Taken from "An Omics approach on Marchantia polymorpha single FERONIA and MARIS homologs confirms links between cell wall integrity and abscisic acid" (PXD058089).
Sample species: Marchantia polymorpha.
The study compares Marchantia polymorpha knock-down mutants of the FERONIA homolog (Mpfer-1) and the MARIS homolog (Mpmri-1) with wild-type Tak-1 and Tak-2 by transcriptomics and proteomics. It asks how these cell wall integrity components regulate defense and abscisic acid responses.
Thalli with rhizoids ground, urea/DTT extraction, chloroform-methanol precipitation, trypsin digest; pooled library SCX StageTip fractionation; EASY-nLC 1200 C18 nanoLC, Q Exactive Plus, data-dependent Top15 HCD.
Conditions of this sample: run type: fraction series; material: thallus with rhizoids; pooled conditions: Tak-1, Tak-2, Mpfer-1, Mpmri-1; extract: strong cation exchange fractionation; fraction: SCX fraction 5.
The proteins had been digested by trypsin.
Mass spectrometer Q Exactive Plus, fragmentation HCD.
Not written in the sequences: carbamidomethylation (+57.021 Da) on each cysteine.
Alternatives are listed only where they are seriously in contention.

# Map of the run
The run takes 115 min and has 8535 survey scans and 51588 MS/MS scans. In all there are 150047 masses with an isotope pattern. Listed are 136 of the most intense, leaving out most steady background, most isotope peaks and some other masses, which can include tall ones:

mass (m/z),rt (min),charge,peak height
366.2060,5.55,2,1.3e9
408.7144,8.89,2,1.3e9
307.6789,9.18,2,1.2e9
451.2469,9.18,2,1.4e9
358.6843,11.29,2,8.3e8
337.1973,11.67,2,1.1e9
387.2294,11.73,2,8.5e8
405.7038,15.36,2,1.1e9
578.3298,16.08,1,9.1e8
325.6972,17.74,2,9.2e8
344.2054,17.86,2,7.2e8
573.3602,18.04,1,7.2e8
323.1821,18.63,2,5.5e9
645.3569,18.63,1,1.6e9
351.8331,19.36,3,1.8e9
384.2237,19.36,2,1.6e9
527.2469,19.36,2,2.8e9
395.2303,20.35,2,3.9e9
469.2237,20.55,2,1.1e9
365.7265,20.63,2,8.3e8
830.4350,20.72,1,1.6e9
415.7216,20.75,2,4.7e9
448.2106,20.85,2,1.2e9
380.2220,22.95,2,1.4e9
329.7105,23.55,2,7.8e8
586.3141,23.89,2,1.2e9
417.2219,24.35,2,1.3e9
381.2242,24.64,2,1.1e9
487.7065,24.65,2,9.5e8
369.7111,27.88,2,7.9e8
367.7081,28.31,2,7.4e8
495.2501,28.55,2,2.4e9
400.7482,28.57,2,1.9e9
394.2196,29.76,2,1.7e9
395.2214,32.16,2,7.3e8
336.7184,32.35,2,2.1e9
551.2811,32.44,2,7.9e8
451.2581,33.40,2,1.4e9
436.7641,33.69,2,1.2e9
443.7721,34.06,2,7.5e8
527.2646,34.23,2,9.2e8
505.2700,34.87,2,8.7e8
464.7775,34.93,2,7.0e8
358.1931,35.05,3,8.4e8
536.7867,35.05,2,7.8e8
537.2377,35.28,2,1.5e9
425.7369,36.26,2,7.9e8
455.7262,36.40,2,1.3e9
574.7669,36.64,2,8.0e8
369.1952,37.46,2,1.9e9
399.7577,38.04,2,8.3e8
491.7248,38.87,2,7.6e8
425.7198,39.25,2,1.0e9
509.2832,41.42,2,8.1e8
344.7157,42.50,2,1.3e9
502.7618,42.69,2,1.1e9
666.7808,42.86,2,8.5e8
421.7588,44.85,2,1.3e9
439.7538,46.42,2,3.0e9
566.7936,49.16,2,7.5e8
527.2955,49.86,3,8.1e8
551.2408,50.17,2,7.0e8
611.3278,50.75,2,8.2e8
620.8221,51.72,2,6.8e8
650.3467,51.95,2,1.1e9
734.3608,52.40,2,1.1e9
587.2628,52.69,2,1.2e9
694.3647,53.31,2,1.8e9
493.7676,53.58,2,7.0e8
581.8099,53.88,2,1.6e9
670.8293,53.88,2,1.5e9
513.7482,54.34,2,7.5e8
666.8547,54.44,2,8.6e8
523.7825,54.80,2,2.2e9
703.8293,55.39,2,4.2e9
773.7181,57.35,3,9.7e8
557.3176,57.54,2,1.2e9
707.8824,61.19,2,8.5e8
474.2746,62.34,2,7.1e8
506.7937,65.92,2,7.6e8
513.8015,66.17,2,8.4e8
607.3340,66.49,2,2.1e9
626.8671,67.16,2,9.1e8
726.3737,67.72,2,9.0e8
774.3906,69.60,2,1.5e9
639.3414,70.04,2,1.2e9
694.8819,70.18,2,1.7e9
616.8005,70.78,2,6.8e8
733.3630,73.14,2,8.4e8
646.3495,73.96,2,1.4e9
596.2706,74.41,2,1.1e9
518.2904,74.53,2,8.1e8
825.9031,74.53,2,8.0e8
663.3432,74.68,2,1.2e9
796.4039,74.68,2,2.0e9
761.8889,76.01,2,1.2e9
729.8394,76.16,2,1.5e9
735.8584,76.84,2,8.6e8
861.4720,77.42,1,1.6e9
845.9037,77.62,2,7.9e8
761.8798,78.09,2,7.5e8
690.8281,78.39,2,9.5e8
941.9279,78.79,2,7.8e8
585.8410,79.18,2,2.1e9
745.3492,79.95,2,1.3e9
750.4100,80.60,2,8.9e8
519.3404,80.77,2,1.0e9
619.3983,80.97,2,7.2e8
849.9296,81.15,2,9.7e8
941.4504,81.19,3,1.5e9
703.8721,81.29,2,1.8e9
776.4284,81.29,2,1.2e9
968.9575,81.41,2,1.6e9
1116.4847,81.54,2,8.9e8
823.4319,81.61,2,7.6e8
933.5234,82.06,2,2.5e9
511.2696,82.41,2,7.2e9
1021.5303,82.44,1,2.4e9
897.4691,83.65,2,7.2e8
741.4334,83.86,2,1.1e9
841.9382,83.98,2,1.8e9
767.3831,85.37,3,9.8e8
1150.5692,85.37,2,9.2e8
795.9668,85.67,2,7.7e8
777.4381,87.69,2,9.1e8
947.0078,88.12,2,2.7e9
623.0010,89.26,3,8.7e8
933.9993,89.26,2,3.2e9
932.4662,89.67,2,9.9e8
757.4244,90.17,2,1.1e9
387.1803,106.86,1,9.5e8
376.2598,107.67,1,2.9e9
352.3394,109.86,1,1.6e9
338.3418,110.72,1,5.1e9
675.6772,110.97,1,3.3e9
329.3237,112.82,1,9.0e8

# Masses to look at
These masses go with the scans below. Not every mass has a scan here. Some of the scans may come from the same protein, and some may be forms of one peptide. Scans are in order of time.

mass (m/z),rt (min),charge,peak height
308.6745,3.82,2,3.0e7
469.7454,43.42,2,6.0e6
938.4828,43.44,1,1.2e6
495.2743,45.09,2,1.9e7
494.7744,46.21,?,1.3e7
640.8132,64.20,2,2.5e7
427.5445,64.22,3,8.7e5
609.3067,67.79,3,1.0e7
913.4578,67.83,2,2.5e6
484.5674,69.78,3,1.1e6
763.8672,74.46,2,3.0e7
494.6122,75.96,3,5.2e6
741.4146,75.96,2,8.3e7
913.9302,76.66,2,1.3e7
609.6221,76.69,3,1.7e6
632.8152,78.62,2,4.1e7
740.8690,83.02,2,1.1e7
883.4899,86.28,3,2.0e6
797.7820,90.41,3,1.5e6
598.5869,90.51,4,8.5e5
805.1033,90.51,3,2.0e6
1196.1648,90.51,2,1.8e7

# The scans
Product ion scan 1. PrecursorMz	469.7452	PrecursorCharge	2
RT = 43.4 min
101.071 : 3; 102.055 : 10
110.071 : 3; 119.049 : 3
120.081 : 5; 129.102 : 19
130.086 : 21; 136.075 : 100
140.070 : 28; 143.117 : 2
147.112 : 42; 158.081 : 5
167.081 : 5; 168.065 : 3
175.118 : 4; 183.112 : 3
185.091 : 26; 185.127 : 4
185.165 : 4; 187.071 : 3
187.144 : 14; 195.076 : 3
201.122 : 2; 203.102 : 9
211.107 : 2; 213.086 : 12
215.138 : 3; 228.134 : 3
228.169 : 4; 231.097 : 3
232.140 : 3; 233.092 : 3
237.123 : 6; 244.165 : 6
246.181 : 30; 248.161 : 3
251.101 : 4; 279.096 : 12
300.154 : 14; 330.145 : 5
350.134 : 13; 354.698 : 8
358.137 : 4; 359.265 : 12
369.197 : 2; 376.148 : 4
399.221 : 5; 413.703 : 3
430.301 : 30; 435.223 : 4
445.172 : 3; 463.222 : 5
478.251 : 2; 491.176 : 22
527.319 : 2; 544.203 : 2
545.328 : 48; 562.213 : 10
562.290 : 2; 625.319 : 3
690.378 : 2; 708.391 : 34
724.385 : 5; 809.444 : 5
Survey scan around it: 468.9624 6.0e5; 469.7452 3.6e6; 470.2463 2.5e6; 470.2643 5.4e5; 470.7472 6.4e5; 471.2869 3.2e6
Plausible peptides: {"ETYDALVK": 0.99}
Protein: ATP citrate synthase (AXG93_1217s1090, A0A176VT24)
Peak labels: 147.11 = y1; 246.18 = y2; 359.27 = y3; 430.30 = y4; 545.33 = y5; 708.39 = y6; 354.70 = y6^2+; 809.44 = y7; 231.10 = b2; 129.10 = y1-H2O; 130.09 = y1-NH3; 228.17 = y2-H2O; 527.32 = y5-H2O; 690.38 = y6-H2O; 213.09 = b2-H2O; 376.15 = b3-H2O; 491.18 = b4-H2O; 562.21 = b5-H2O; 102.06 = a1; 203.10 = a2; 185.13 = AL internal; 187.07 = DA internal; 251.10 = YD-CO internal; 279.10 = YD internal; 300.15 = DAL internal; 350.13 = YDA internal; 399.22 = DALV internal; 136.08 = Y immonium

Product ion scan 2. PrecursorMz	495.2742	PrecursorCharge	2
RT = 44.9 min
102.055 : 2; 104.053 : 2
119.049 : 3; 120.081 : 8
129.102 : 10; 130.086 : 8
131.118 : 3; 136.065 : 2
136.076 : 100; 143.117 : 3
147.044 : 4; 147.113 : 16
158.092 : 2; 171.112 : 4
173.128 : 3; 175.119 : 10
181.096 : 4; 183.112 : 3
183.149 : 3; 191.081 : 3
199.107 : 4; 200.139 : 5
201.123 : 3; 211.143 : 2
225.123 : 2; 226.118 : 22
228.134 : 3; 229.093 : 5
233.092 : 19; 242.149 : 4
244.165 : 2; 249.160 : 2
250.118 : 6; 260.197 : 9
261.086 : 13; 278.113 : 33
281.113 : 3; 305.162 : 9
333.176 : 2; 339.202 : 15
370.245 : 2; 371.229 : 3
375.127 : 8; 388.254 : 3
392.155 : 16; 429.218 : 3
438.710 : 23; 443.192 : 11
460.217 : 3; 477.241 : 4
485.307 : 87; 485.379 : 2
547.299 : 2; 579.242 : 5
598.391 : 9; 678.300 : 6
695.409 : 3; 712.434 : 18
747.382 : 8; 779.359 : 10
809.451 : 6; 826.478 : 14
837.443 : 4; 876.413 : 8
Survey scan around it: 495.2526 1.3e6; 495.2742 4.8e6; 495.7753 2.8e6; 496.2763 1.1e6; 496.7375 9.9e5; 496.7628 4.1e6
Plausible peptides: {"YNNIPQIK": 0.99}
Protein: ATP citrate synthase (AXG93_1217s1090, A0A176VT24)
Peak labels: 147.11 = y1; 260.20 = y2; 388.25 = y3; 485.31 = y4; 598.39 = y5; 712.43 = y6; 826.48 = y7; 278.11 = b2; 392.16 = b3; 129.10 = y1-H2O; 130.09 = y1-NH3; 370.25 = y3-H2O; 371.23 = y3-NH3; 695.41 = y6-NH3; 809.45 = y7-NH3; 261.09 = b2-NH3; 375.13 = b3-NH3; 250.12 = a2; 183.15 = IP-CO internal; 200.14 = NI-CO internal; 211.14 = IP internal; 226.12 = PQ internal; 228.13 = NI internal; 229.09 = NN internal; 242.15 = QI internal; 339.20 = IPQ internal; 136.08 = Y immonium

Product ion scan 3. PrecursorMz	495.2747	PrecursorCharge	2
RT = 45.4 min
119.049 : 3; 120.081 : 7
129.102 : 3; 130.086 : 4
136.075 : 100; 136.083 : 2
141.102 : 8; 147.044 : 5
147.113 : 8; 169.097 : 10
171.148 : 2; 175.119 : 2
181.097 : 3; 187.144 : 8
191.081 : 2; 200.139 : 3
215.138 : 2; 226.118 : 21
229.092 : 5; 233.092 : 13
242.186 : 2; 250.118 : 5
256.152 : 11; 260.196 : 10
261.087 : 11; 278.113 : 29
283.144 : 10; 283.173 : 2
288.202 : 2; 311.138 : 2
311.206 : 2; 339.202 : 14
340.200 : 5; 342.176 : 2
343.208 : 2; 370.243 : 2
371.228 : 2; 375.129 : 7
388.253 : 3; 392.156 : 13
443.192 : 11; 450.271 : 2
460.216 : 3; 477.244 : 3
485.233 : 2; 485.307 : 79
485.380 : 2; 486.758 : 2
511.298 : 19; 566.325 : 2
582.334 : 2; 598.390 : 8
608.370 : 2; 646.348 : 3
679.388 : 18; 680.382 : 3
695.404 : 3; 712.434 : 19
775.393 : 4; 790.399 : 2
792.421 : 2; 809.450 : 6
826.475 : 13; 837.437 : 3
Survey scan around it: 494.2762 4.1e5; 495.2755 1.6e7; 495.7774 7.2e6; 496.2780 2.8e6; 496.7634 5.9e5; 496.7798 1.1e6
Same precursor as scan 2. The peaks in common include scan 2's b3, y1, y2, y3, y4, y5, y6 and y7.
Plausible peptides: {"YNNIPQIK": 0.99}
Protein: ATP citrate synthase (AXG93_1217s1090, A0A176VT24)
Peak labels: 147.11 = y1; 260.20 = y2; 388.25 = y3; 485.31 = y4; 598.39 = y5; 712.43 = y6; 826.48 = y7; 278.11 = b2; 392.16 = b3; 129.10 = y1-H2O; 130.09 = y1-NH3; 242.19 = y2-H2O; 370.24 = y3-H2O; 371.23 = y3-NH3; 695.40 = y6-NH3; 809.45 = y7-NH3; 261.09 = b2-NH3; 375.13 = b3-NH3; 250.12 = a2; 486.76 = precursor-NH3^2+; 226.12 = PQ internal; 229.09 = NN internal; 339.20 = IPQ internal; 342.18 = NNI internal; 136.08 = Y immonium
Looks chimeric with: YFPAPAPAR [z=2] - 175.12 = y1; 311.14 = b2; 343.21 = y3; 511.30 = y5; 582.33 = y6; 679.39 = y7

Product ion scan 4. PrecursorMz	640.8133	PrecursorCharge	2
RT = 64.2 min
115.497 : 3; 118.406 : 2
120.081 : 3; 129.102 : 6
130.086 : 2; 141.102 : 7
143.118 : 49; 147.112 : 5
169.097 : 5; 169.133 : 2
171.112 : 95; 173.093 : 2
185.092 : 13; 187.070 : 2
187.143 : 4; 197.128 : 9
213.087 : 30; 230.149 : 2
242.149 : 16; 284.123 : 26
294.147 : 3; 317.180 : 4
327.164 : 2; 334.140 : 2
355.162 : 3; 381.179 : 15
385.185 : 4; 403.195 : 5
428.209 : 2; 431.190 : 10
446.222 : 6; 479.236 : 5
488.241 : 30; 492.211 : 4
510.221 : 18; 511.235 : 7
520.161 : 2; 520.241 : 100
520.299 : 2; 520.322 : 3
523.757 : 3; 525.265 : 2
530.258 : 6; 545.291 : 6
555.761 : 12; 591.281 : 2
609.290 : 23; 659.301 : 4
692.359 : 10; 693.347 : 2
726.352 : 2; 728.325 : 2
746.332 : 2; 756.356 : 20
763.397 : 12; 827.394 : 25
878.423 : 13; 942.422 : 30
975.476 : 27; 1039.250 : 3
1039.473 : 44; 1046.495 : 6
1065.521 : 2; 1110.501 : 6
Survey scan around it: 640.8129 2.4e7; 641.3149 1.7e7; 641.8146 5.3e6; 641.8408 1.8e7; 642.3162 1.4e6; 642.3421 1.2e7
Plausible peptides: {"GLAPDAFVESM[Oxidation]K": 0.99}
Protein: ATP citrate synthase (AXG93_1217s1090, A0A176VT24)
Peak labels: 147.11 = y1; 294.15 = y2; 381.18 = y3; 510.22 = y4; 609.29 = y5; 756.36 = y6; 827.39 = y7; 942.42 = y8; 1039.47 = y9; 520.24 = y9^2+; 1110.50 = y10; 555.76 = y10^2+; 171.11 = b2; 242.15 = b3; 525.27 = b6; 129.10 = y1-H2O; 130.09 = y1-NH3; 230.15 = y2-CH4SO; 317.18 = y3-CH4SO; 446.22 = y4-CH4SO; 492.21 = y4-H2O; 545.29 = y5-CH4SO; 591.28 = y5-H2O; 692.36 = y6-CH4SO; 763.40 = y7-CH4SO; 878.42 = y8-CH4SO; 975.48 = y9-CH4SO; 488.24 = y9-CH4SO^2+; 511.24 = y9-H2O^2+; 523.76 = y10-CH4SO^2+; 143.12 = a2; 141.10 = AP-CO internal; 169.10 = AP internal; 185.09 = PD-CO internal; 187.07 = DA internal; 213.09 = PD internal; 284.12 = APD internal; 334.14 = DAF internal; 355.16 = APDA internal; 431.19 = PDAF internal; 530.26 = PDAFV internal; 659.30 = PDAFVE internal; 120.08 = F immonium

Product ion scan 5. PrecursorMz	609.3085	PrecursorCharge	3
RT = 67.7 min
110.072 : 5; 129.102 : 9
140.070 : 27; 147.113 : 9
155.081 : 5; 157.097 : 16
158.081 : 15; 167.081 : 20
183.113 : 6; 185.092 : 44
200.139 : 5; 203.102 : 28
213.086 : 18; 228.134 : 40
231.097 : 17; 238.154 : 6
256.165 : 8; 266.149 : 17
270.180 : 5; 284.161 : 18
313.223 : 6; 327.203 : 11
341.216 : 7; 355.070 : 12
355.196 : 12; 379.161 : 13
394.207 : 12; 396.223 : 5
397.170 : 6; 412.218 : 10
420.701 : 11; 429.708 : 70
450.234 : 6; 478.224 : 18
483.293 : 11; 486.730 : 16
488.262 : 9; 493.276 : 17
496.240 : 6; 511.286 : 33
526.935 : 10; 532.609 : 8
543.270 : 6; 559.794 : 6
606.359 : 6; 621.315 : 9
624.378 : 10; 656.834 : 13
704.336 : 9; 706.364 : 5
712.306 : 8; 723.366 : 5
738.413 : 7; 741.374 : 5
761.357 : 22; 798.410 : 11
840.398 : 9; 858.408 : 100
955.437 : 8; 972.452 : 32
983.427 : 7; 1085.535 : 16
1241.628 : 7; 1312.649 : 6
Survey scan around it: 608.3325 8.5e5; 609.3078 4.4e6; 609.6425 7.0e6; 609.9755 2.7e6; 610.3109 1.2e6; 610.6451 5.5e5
Plausible peptides: {"ETPSVAGVINPGSEGFHK": 0.99}
Protein: ATP citrate synthase (AXG93_1217s1090, A0A176VT24)
Peak labels: 147.11 = y1; 488.26 = y4; 704.34 = y6; 761.36 = y7; 858.41 = y8; 429.71 = y8^2+; 972.45 = y9; 486.73 = y9^2+; 1085.54 = y10; 543.27 = y10^2+; 1241.63 = y12; 621.32 = y12^2+; 1312.65 = y13; 656.83 = y13^2+; 706.36 = y14^2+; 798.41 = y16^2+; 532.61 = y16^3+; 231.10 = b2; 741.37 = b8; 840.40 = b17^2+; 129.10 = y1-H2O; 420.70 = y8-H2O^2+; 213.09 = b2-H2O; 397.17 = b4-H2O; 496.24 = b5-H2O; 723.37 = b8-H2O; 203.10 = a2; 155.08 = PG internal; 157.10 = GV internal; 167.08 = PS-H2O internal; 185.09 = PS internal; 200.14 = IN-CO internal; 228.13 = IN internal; 266.15 = PSV-H2O internal; 270.18 = GVI internal; 284.16 = PSV internal; 327.20 = VIN internal; 341.22 = AGVI internal; 355.20 = PSVA internal; 412.22 = PSVAG internal; 511.29 = PSVAGV internal; 110.07 = H immonium

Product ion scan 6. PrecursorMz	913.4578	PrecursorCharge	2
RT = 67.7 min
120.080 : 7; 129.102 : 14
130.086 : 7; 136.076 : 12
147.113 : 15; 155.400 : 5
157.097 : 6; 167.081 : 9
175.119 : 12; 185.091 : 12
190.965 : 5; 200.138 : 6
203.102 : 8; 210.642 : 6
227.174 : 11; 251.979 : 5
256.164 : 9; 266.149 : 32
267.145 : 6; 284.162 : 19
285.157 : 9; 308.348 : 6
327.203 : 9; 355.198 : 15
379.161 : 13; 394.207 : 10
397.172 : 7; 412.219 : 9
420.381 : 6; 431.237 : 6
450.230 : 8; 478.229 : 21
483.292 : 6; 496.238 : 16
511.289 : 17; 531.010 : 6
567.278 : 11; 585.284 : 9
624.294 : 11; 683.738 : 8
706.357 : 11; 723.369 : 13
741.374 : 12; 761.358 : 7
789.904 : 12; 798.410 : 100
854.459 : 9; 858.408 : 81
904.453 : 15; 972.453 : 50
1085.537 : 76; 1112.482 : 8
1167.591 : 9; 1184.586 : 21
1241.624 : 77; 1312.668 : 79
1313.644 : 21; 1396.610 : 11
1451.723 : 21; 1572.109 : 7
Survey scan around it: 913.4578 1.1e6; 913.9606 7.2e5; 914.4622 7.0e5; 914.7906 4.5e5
The same neutral mass as scan 5, in a different charge state and at about the same time. Shared peaks include that scan's y7, y8, y9, y10, y12, y13, y14^2+ and y16^2+.
Plausible peptides: {"ETPSVAGVINPGSEGFHK": 0.99}
Protein: ATP citrate synthase (AXG93_1217s1090, A0A176VT24)
Peak labels: 147.11 = y1; 431.24 = y3; 761.36 = y7; 858.41 = y8; 972.45 = y9; 1085.54 = y10; 1184.59 = y11; 1241.62 = y12; 1312.67 = y13; 706.36 = y14^2+; 798.41 = y16^2+; 585.28 = b6; 741.37 = b8; 854.46 = b9; 129.10 = y1-H2O; 130.09 = y1-NH3; 267.15 = y2-NH3; 1167.59 = y11-NH3; 789.90 = y16-NH3^2+; 397.17 = b4-H2O; 496.24 = b5-H2O; 567.28 = b6-H2O; 624.29 = b7-H2O; 723.37 = b8-H2O; 203.10 = a2; 904.45 = precursor-H2O^2+; 157.10 = GV internal; 167.08 = PS-H2O internal; 185.09 = PS internal; 266.15 = PSV-H2O internal; 284.16 = PSV internal; 327.20 = VIN internal; 355.20 = PSVA internal; 412.22 = PSVAG internal; 511.29 = PSVAGV internal; 120.08 = F immonium

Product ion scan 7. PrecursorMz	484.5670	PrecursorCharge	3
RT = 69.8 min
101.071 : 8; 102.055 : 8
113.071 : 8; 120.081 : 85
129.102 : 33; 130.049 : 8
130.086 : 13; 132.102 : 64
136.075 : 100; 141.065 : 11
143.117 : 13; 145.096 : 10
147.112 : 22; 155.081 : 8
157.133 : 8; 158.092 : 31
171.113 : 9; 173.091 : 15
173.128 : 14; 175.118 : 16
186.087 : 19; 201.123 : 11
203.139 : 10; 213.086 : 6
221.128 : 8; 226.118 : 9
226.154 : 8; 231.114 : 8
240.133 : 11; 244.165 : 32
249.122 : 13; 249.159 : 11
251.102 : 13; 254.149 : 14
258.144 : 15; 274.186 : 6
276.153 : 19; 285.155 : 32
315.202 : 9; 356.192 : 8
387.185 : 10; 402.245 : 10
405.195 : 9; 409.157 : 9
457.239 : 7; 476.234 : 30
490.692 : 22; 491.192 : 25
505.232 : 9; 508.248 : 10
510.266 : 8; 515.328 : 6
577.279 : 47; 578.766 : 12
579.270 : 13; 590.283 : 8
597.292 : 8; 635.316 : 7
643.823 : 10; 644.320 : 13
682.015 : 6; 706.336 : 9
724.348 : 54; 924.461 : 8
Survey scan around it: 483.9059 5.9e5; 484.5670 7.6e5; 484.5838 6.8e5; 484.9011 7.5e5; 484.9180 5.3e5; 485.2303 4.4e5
Plausible peptides: no peptide assigned
Some peaks fit a peptide that may have been co-isolated: NAVATASIFTAEEK [z=3] - 147.11 = y1; 186.09 = b2; 276.15 = y2; 285.16 = b3; 356.19 = b4; 405.20 = y3; 457.24 = b5; 476.23 = y4; 577.28 = y5; 724.35 = y6; 924.46 = y8

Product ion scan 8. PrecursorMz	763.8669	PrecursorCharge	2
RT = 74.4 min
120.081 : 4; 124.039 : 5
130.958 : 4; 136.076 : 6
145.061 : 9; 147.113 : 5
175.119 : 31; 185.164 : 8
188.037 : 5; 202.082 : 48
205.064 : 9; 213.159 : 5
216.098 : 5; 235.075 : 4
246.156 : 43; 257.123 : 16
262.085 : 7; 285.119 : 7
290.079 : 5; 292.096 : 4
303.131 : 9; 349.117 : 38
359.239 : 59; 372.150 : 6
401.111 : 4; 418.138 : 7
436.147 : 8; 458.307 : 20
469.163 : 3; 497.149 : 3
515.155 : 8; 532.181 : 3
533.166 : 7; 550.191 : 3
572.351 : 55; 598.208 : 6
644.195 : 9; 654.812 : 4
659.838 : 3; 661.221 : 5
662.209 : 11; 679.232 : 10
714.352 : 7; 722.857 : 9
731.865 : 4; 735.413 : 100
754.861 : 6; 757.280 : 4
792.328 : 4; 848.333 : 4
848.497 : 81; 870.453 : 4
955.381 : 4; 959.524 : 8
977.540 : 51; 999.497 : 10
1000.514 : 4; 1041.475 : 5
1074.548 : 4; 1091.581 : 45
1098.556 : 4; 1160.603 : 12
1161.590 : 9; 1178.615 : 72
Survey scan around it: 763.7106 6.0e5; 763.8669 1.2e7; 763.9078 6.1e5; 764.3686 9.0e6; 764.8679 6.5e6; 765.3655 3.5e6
Plausible peptides: {"SGGM[Oxidation]SNELYNVLAR": 0.99}
Protein: ATP citrate synthase (AXG93_1217s1090, A0A176VT24)
Peak labels: 175.12 = y1; 246.16 = y2; 359.24 = y3; 458.31 = y4; 572.35 = y5; 735.41 = y6; 848.50 = y7; 977.54 = y8; 1091.58 = y9; 1178.62 = y10; 145.06 = b2; 202.08 = b3; 349.12 = b4; 436.15 = b5; 550.19 = b6; 679.23 = b7; 955.38 = b9; 959.52 = y8-H2O; 1074.55 = y9-NH3; 1160.60 = y10-H2O; 1161.59 = y10-NH3; 654.81 = y11-NH3^2+; 285.12 = b4-CH4SO; 372.15 = b5-CH4SO; 418.14 = b5-H2O; 532.18 = b6-H2O; 533.17 = b6-NH3; 661.22 = b7-H2O; 662.21 = b7-NH3; 731.87 = precursor-CH4SO^2+; 754.86 = precursor-H2O^2+; 185.16 = VL-CO internal; 205.06 = GM[Oxidation] internal; 213.16 = VL internal; 235.08 = M[Oxidation]S internal; 262.09 = GGM[Oxidation] internal; 292.10 = GM[Oxidation]S internal; 136.08 = Y immonium

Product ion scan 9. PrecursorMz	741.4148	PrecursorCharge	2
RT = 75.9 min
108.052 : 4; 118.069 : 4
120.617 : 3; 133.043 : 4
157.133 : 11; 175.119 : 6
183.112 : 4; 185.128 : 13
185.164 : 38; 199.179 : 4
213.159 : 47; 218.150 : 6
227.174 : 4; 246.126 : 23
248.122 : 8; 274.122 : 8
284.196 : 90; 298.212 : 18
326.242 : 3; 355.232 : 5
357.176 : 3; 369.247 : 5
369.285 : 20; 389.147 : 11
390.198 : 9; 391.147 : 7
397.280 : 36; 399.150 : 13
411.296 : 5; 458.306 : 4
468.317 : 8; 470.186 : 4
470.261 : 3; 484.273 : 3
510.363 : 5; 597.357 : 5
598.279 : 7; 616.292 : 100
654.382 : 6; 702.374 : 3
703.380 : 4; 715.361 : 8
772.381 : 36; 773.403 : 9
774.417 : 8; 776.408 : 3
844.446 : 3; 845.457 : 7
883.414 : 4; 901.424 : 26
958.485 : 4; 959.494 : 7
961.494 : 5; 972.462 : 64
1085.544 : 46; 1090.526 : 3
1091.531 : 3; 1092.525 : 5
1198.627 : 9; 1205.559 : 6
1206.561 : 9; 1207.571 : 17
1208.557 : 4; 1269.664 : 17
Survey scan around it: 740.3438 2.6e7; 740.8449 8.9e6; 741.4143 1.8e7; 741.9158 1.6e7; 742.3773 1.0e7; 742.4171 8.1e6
Plausible peptides: {"VIAIIAEGVPEGDAK": 0.99}
Protein: ATP citrate synthase (AXG93_1217s1090, A0A176VT24)
Peak labels: 218.15 = y2; 390.20 = y4; 616.29 = y6; 715.36 = y7; 772.38 = y8; 901.42 = y9; 972.46 = y10; 1085.54 = y11; 1198.63 = y12; 1269.66 = y13; 213.16 = b2; 284.20 = b3; 397.28 = b4; 510.36 = b5; 598.28 = y6-H2O; 883.41 = y9-H2O; 185.16 = a2; 369.29 = a4; 157.13 = IA-CO internal; 185.13 = IA internal; 199.18 = II-CO internal; 227.17 = II internal; 298.21 = IAI internal; 357.18 = AEGV internal; 369.25 = AIIA internal; 399.15 = PEGD internal; 411.30 = IAII internal; 470.19 = PEGDA internal

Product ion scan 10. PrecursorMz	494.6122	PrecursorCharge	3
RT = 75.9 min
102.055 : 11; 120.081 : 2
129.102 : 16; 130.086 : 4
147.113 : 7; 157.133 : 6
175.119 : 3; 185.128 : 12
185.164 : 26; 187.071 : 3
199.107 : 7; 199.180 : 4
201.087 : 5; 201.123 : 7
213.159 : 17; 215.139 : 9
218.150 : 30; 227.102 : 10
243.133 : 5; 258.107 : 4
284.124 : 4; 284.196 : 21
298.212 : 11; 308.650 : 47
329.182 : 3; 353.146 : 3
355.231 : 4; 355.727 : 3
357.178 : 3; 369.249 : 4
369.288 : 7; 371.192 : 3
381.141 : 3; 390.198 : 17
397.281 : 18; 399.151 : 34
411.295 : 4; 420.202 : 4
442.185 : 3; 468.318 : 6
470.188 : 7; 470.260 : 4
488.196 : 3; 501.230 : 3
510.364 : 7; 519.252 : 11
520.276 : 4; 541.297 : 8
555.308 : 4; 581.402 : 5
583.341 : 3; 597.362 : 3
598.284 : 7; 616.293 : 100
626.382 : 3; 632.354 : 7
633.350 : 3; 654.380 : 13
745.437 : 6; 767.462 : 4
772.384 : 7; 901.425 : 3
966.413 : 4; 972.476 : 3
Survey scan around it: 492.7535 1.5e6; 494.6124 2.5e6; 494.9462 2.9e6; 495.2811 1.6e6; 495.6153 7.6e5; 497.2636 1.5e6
Same neutral mass as scan 9, in a different charge state and at about the same time. The peaks in common include that scan's b3, b4, b5, y2, y4, y6, y8 and y9.
Plausible peptides: {"VIAIIAEGVPEGDAK": 0.99}
Protein: ATP citrate synthase (AXG93_1217s1090, A0A176VT24)
Peak labels: 147.11 = y1; 218.15 = y2; 390.20 = y4; 616.29 = y6; 308.65 = y6^2+; 772.38 = y8; 901.43 = y9; 213.16 = b2; 284.20 = b3; 397.28 = b4; 510.36 = b5; 581.40 = b6; 767.46 = b8; 129.10 = y1-H2O; 130.09 = y1-NH3; 201.12 = y2-NH3; 501.23 = y5-H2O; 598.28 = y6-H2O; 185.16 = a2; 369.29 = a4; 157.13 = IA-CO internal; 185.13 = IA internal; 187.07 = EG internal; 199.11 = PE-CO internal; 201.09 = AE internal; 227.10 = PE internal; 258.11 = AEG internal; 284.12 = PEG internal; 298.21 = IAI internal; 357.18 = AEGV internal; 369.25 = AIIA internal; 371.19 = IAEG internal; 399.15 = PEGD internal; 411.30 = IAII internal; 470.19 = PEGDA internal; 102.06 = E immonium

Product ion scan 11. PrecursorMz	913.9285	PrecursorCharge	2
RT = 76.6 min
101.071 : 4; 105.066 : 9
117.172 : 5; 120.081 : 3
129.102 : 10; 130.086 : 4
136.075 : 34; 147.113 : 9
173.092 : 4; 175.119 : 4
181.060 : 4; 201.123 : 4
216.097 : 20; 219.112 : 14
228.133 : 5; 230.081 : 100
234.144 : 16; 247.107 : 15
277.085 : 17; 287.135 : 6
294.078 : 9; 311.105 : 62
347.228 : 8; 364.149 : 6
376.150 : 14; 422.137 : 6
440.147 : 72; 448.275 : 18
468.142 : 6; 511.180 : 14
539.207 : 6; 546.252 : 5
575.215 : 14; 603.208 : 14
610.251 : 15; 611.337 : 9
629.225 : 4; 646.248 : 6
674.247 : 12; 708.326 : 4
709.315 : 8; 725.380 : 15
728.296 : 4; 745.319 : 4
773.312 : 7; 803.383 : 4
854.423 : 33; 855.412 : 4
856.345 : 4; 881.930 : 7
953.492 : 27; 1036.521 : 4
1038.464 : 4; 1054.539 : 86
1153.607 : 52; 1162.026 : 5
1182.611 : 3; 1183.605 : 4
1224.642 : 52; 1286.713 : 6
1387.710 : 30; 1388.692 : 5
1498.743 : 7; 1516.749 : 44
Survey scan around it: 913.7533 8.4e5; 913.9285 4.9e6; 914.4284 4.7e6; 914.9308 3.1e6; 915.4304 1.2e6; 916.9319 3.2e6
Plausible peptides: {"YM[Oxidation]EYAVTVENYTLSK": 0.99}
Protein: ATP citrate synthase (AXG93_1217s1090, A0A176VT24)
Peak labels: 147.11 = y1; 234.14 = y2; 347.23 = y3; 448.28 = y4; 611.34 = y5; 725.38 = y6; 854.42 = y7; 953.49 = y8; 1054.54 = y9; 1153.61 = y10; 1224.64 = y11; 1387.71 = y12; 1516.75 = y13; 311.11 = b2; 440.15 = b3; 603.21 = b4; 674.25 = b5; 773.31 = b6; 129.10 = y1-H2O; 130.09 = y1-NH3; 1036.52 = y9-H2O; 1498.74 = y13-H2O; 247.11 = b2-CH4SO; 376.15 = b3-CH4SO; 422.14 = b3-H2O; 610.25 = b5-CH4SO; 709.32 = b6-CH4SO; 856.35 = b7-H2O; 575.22 = a4; 646.25 = a5; 745.32 = a6; 881.93 = precursor-CH4SO^2+; 201.12 = VT internal; 277.09 = M[Oxidation]E internal; 364.15 = EYA internal; 511.18 = M[Oxidation]EYA internal; 136.08 = Y immonium

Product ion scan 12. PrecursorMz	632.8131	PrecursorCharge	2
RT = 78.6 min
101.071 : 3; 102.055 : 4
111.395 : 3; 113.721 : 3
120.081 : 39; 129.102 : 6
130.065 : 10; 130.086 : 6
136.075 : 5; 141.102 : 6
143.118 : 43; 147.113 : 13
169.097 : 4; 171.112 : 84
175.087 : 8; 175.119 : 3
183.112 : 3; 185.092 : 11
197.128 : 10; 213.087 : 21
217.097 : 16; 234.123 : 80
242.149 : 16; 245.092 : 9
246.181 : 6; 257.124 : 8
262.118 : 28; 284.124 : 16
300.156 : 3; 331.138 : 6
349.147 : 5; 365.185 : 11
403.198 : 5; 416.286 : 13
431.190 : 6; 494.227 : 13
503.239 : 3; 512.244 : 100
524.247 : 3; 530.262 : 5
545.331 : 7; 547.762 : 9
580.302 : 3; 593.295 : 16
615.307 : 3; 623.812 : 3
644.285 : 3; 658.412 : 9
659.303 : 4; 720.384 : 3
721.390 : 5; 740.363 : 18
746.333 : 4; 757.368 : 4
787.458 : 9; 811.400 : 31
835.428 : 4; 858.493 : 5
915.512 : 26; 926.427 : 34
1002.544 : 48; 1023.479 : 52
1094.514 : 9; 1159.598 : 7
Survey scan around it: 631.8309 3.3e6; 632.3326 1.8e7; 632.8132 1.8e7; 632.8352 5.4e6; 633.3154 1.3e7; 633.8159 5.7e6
Relative to scan 4, this peptide measures about 16.00 Da lighter. The peaks in common include that scan's b2, b3 and y1. Moved by the same mass: that scan's y3 to 365.19, y4 to 494.23, y5 to 593.30, y6 to 740.36, y7 to 811.40.
Plausible peptides: {"GLAPDAFVESMK": 0.99}
Protein: ATP citrate synthase (AXG93_1217s1090, A0A176VT24)
Peak labels: 147.11 = y1; 365.19 = y3; 494.23 = y4; 593.30 = y5; 740.36 = y6; 811.40 = y7; 926.43 = y8; 1023.48 = y9; 512.24 = y9^2+; 1094.51 = y10; 547.76 = y10^2+; 171.11 = b2; 242.15 = b3; 129.10 = y1-H2O; 130.09 = y1-NH3; 503.24 = y9-H2O^2+; 143.12 = a2; 623.81 = precursor-H2O^2+; 141.10 = AP-CO internal; 169.10 = AP internal; 185.09 = PD-CO internal; 213.09 = PD internal; 284.12 = APD internal; 431.19 = PDAF internal; 530.26 = PDAFV internal; 659.30 = PDAFVE internal; 102.06 = E immonium; 120.08 = F immonium

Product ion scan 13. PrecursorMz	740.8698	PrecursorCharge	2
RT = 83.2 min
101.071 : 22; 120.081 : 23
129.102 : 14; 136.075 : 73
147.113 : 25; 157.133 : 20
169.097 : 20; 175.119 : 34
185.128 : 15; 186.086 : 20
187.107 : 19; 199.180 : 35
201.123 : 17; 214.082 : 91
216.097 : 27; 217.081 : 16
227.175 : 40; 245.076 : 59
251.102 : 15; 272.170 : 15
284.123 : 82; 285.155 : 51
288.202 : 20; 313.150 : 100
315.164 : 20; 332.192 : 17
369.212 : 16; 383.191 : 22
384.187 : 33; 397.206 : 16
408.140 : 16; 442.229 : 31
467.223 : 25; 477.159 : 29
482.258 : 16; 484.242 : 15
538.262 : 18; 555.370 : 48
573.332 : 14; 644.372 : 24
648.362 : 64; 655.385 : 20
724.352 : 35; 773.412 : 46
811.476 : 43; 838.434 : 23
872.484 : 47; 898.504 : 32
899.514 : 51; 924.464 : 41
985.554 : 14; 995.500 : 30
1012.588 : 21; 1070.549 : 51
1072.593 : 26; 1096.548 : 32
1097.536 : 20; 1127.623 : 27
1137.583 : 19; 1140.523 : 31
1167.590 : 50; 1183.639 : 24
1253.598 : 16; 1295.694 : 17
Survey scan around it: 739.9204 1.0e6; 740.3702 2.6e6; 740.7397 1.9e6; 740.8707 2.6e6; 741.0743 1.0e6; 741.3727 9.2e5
Plausible peptides: {"DEYSLVEALQQGK isolated at M+1": 0.99}
Protein: ATP citrate synthase (AXG93_1217s1090, A0A176VT24)
Peak labels: 147.11 = y1; 332.19 = y3; 573.33 = y5; 644.37 = y6; 773.41 = y7; 872.48 = y8; 985.55 = y9; 1072.59 = y10; 245.08 = b2; 408.14 = b3; 129.10 = y1-H2O; 187.11 = y2-NH3; 315.16 = y3-NH3; 477.16 = b4-H2O; 217.08 = a2; 442.23 = EALQ internal; 101.07 = Q immonium; 136.08 = Y immonium

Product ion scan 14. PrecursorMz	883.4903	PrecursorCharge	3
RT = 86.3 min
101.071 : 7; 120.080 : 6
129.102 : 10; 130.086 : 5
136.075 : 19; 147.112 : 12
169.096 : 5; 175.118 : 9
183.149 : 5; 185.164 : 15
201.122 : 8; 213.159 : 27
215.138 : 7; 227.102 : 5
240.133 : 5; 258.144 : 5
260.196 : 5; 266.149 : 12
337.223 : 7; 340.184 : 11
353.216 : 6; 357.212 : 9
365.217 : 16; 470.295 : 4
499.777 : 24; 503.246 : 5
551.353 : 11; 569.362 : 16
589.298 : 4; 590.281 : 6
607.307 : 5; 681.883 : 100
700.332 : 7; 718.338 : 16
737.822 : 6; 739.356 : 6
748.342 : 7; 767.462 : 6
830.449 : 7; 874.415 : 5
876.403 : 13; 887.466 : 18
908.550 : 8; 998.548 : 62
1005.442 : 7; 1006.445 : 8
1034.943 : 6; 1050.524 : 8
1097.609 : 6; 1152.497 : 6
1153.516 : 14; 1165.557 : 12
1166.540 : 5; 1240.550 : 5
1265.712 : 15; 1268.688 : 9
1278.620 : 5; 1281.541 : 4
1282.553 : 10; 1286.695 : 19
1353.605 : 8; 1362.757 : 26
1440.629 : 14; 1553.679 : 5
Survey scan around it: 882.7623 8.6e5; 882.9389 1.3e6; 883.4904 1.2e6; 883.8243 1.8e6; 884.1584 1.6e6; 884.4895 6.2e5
Plausible peptides: {"EKVIVPLEYSQPPAVPEDLNVAIK": 0.90}
Protein: ATP citrate synthase (AXG93_1217s1090, A0A176VT24)
Peak labels: 147.11 = y1; 260.20 = y2; 998.55 = y9; 499.78 = y9^2+; 1097.61 = y10; 1265.71 = y12; 1362.76 = y13; 681.88 = y13^2+; 258.14 = b2; 357.21 = b3; 470.30 = b4; 569.36 = b5; 908.55 = b8; 1286.70 = b11; 129.10 = y1-H2O; 130.09 = y1-NH3; 240.13 = b2-H2O; 340.18 = b3-NH3; 551.35 = b5-H2O; 1268.69 = b11-H2O; 169.10 = PA internal; 185.16 = VI-CO internal; 213.16 = VI internal; 227.10 = PE internal; 266.15 = PPA internal; 365.22 = PPAV internal; 503.25 = PLEY internal; 590.28 = PLEYS internal; 718.34 = PLEYSQ internal; 101.07 = Q immonium; 136.08 = Y immonium

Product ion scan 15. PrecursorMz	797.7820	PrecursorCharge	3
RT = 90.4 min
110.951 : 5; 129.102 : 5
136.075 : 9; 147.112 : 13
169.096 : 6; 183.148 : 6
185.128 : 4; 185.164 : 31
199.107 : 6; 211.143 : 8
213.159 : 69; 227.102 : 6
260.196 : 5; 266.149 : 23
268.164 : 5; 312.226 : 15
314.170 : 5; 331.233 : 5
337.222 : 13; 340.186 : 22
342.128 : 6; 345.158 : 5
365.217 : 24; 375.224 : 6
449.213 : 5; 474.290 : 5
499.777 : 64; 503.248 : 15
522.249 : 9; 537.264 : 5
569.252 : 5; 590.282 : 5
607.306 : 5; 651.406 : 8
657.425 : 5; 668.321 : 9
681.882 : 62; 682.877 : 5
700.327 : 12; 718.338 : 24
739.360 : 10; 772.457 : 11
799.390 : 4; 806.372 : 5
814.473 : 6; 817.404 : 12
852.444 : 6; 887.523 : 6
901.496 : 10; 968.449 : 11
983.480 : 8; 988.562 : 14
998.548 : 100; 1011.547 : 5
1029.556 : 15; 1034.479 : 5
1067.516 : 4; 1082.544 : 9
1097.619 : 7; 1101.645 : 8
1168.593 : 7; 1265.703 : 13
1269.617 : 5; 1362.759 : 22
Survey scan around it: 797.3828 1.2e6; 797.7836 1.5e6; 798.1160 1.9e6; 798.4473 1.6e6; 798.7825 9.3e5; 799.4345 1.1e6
Compared with scan 14, this peptide measures about 257.12 Da lighter. Shared peaks include scan 14's y1, y2, y9, y9^2+, y10, y12, y13 and y13^2+. Shifted by that mass: that scan's b11 to 1029.56 (b9 here).
Plausible peptides: {"VIVPLEYSQPPAVPEDLNVAIK": 0.90}
Protein: ATP citrate synthase (AXG93_1217s1090, A0A176VT24)
Peak labels: 147.11 = y1; 260.20 = y2; 331.23 = y3; 657.43 = y6; 772.46 = y7; 998.55 = y9; 499.78 = y9^2+; 1097.62 = y10; 1265.70 = y12; 1362.76 = y13; 681.88 = y13^2+; 213.16 = b2; 312.23 = b3; 651.41 = b6; 814.47 = b7; 901.50 = b8; 1029.56 = b9; 129.10 = y1-H2O; 1011.55 = b9-H2O; 185.16 = a2; 169.10 = PA internal; 183.15 = PL-CO internal; 185.13 = AI internal; 199.11 = PE-CO internal; 211.14 = PL internal; 227.10 = PE internal; 266.15 = PPA internal; 268.16 = PAV internal; 340.19 = PLE internal; 342.13 = PED internal; 365.22 = PPAV internal; 503.25 = PLEY internal; 569.25 = PEDLN internal; 590.28 = PLEYS internal; 668.32 = PEDLNV internal; 718.34 = PLEYSQ internal; 136.08 = Y immonium
Looks chimeric with: CALQNAASVAGM[Oxidation]VLTTQAIVVEK [z=3] - 345.16 = b3; 375.22 = y3; 474.29 = y4; 988.56 = y9; 1101.65 = y10

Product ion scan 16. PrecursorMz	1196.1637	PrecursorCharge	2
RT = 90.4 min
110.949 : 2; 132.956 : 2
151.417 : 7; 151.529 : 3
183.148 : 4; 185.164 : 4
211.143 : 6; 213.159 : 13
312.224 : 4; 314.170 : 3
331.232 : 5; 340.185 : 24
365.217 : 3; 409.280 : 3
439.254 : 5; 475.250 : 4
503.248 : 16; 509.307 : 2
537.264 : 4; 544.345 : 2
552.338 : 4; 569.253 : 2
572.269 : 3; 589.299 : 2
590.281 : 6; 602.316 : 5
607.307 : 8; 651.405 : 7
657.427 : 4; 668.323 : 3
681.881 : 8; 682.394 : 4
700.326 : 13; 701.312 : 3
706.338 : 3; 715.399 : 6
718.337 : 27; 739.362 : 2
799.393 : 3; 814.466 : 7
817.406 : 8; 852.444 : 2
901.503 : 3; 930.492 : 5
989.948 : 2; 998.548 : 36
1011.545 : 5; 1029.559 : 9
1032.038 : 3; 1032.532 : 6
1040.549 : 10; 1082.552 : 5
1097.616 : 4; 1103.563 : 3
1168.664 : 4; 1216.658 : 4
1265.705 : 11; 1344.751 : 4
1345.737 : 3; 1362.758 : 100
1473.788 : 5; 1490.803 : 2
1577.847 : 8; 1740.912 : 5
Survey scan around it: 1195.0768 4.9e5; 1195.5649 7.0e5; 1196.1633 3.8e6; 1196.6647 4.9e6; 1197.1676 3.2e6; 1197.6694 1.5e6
The same neutral mass as scan 15, in a different charge state and at about the same time. Shared peaks include scan 15's b9, y3, y6, y9, y10, y12, y13 and y13^2+.
Plausible peptides: {"VIVPLEYSQPPAVPEDLNVAIK": 0.99}
Protein: ATP citrate synthase (AXG93_1217s1090, A0A176VT24)
Peak labels: 331.23 = y3; 544.35 = y5; 657.43 = y6; 998.55 = y9; 1097.62 = y10; 1265.71 = y12; 1362.76 = y13; 681.88 = y13^2+; 1577.85 = y15; 1740.91 = y16; 1040.55 = y19^2+; 213.16 = b2; 312.22 = b3; 409.28 = b4; 651.41 = b6; 814.47 = b7; 901.50 = b8; 1029.56 = b9; 1344.75 = y13-H2O; 1345.74 = y13-NH3; 1032.04 = y19-NH3^2+; 1011.55 = b9-H2O; 1473.79 = b14-NH3; 185.16 = a2; 183.15 = PL-CO internal; 211.14 = PL internal; 340.19 = PLE internal; 365.22 = PPAV internal; 439.25 = VPLE internal; 503.25 = PLEY internal; 569.25 = PEDLN internal; 590.28 = PLEYS internal; 668.32 = PEDLNV internal; 718.34 = PLEYSQ internal; 1032.53 = y19-NH3^2+ 13C

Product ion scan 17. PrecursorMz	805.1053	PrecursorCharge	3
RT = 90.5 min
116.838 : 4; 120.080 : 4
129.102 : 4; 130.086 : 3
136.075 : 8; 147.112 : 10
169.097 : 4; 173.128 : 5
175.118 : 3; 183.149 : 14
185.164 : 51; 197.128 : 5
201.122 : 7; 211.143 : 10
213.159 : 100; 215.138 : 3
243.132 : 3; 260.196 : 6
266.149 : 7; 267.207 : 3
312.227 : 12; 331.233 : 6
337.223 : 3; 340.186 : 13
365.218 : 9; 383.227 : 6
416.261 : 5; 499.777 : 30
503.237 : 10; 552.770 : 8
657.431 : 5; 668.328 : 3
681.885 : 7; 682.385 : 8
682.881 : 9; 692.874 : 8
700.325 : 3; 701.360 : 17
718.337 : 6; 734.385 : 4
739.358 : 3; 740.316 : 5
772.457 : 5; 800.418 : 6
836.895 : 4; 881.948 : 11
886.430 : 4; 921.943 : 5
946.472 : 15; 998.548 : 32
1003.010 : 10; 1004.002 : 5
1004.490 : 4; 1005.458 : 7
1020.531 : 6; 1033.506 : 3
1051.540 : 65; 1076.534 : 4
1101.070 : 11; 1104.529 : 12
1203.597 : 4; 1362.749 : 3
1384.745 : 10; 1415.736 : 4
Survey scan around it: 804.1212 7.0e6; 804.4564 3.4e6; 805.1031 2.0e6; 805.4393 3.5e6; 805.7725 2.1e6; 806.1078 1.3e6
Plausible peptides: unknown

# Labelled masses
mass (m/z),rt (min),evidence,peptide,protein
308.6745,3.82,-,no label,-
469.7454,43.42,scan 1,ETYDALVK,ATP citrate synthase (A0A176VT24)
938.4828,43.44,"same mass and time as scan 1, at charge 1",ETYDALVK,ATP citrate synthase (A0A176VT24)
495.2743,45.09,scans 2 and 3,YNNIPQIK,ATP citrate synthase (A0A176VT24)
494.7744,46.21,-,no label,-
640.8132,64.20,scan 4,GLAPDAFVESM[Oxidation]K,ATP citrate synthase (A0A176VT24)
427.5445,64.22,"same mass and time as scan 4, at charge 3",GLAPDAFVESM[Oxidation]K,ATP citrate synthase (A0A176VT24)
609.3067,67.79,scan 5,ETPSVAGVINPGSEGFHK,ATP citrate synthase (A0A176VT24)
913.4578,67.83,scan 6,ETPSVAGVINPGSEGFHK,ATP citrate synthase (A0A176VT24)
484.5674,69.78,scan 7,no label,-
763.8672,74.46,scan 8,SGGM[Oxidation]SNELYNVLAR,ATP citrate synthase (A0A176VT24)
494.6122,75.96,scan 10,VIAIIAEGVPEGDAK,ATP citrate synthase (A0A176VT24)
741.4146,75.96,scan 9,VIAIIAEGVPEGDAK,ATP citrate synthase (A0A176VT24)
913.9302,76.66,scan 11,YM[Oxidation]EYAVTVENYTLSK,ATP citrate synthase (A0A176VT24)
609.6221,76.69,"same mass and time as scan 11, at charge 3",YM[Oxidation]EYAVTVENYTLSK,ATP citrate synthase (A0A176VT24)
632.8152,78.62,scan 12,GLAPDAFVESMK,ATP citrate synthase (A0A176VT24)
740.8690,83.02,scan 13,DEYSLVEALQQGK isolated at M+1,ATP citrate synthase (A0A176VT24)
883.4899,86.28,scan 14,EKVIVPLEYSQPPAVPEDLNVAIK,ATP citrate synthase (A0A176VT24)
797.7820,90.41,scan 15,VIVPLEYSQPPAVPEDLNVAIK,ATP citrate synthase (A0A176VT24)
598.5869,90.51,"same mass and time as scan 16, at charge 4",VIVPLEYSQPPAVPEDLNVAIK,ATP citrate synthase (A0A176VT24)
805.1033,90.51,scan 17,no label,-
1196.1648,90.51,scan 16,VIVPLEYSQPPAVPEDLNVAIK,ATP citrate synthase (A0A176VT24)

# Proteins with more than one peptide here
- Scans 1, 2, 3, 4, 5, 6, 8, 9, 10, 11, 12, 13, 14, 15 and 16: 10 peptides of ATP citrate synthase (AXG93_1217s1090, A0A176VT24). These scans cover residues 36-53, 106-120, 176-189, 217-224, 236-248, 312-343, 466-477 and 516-530 of its 648 residues.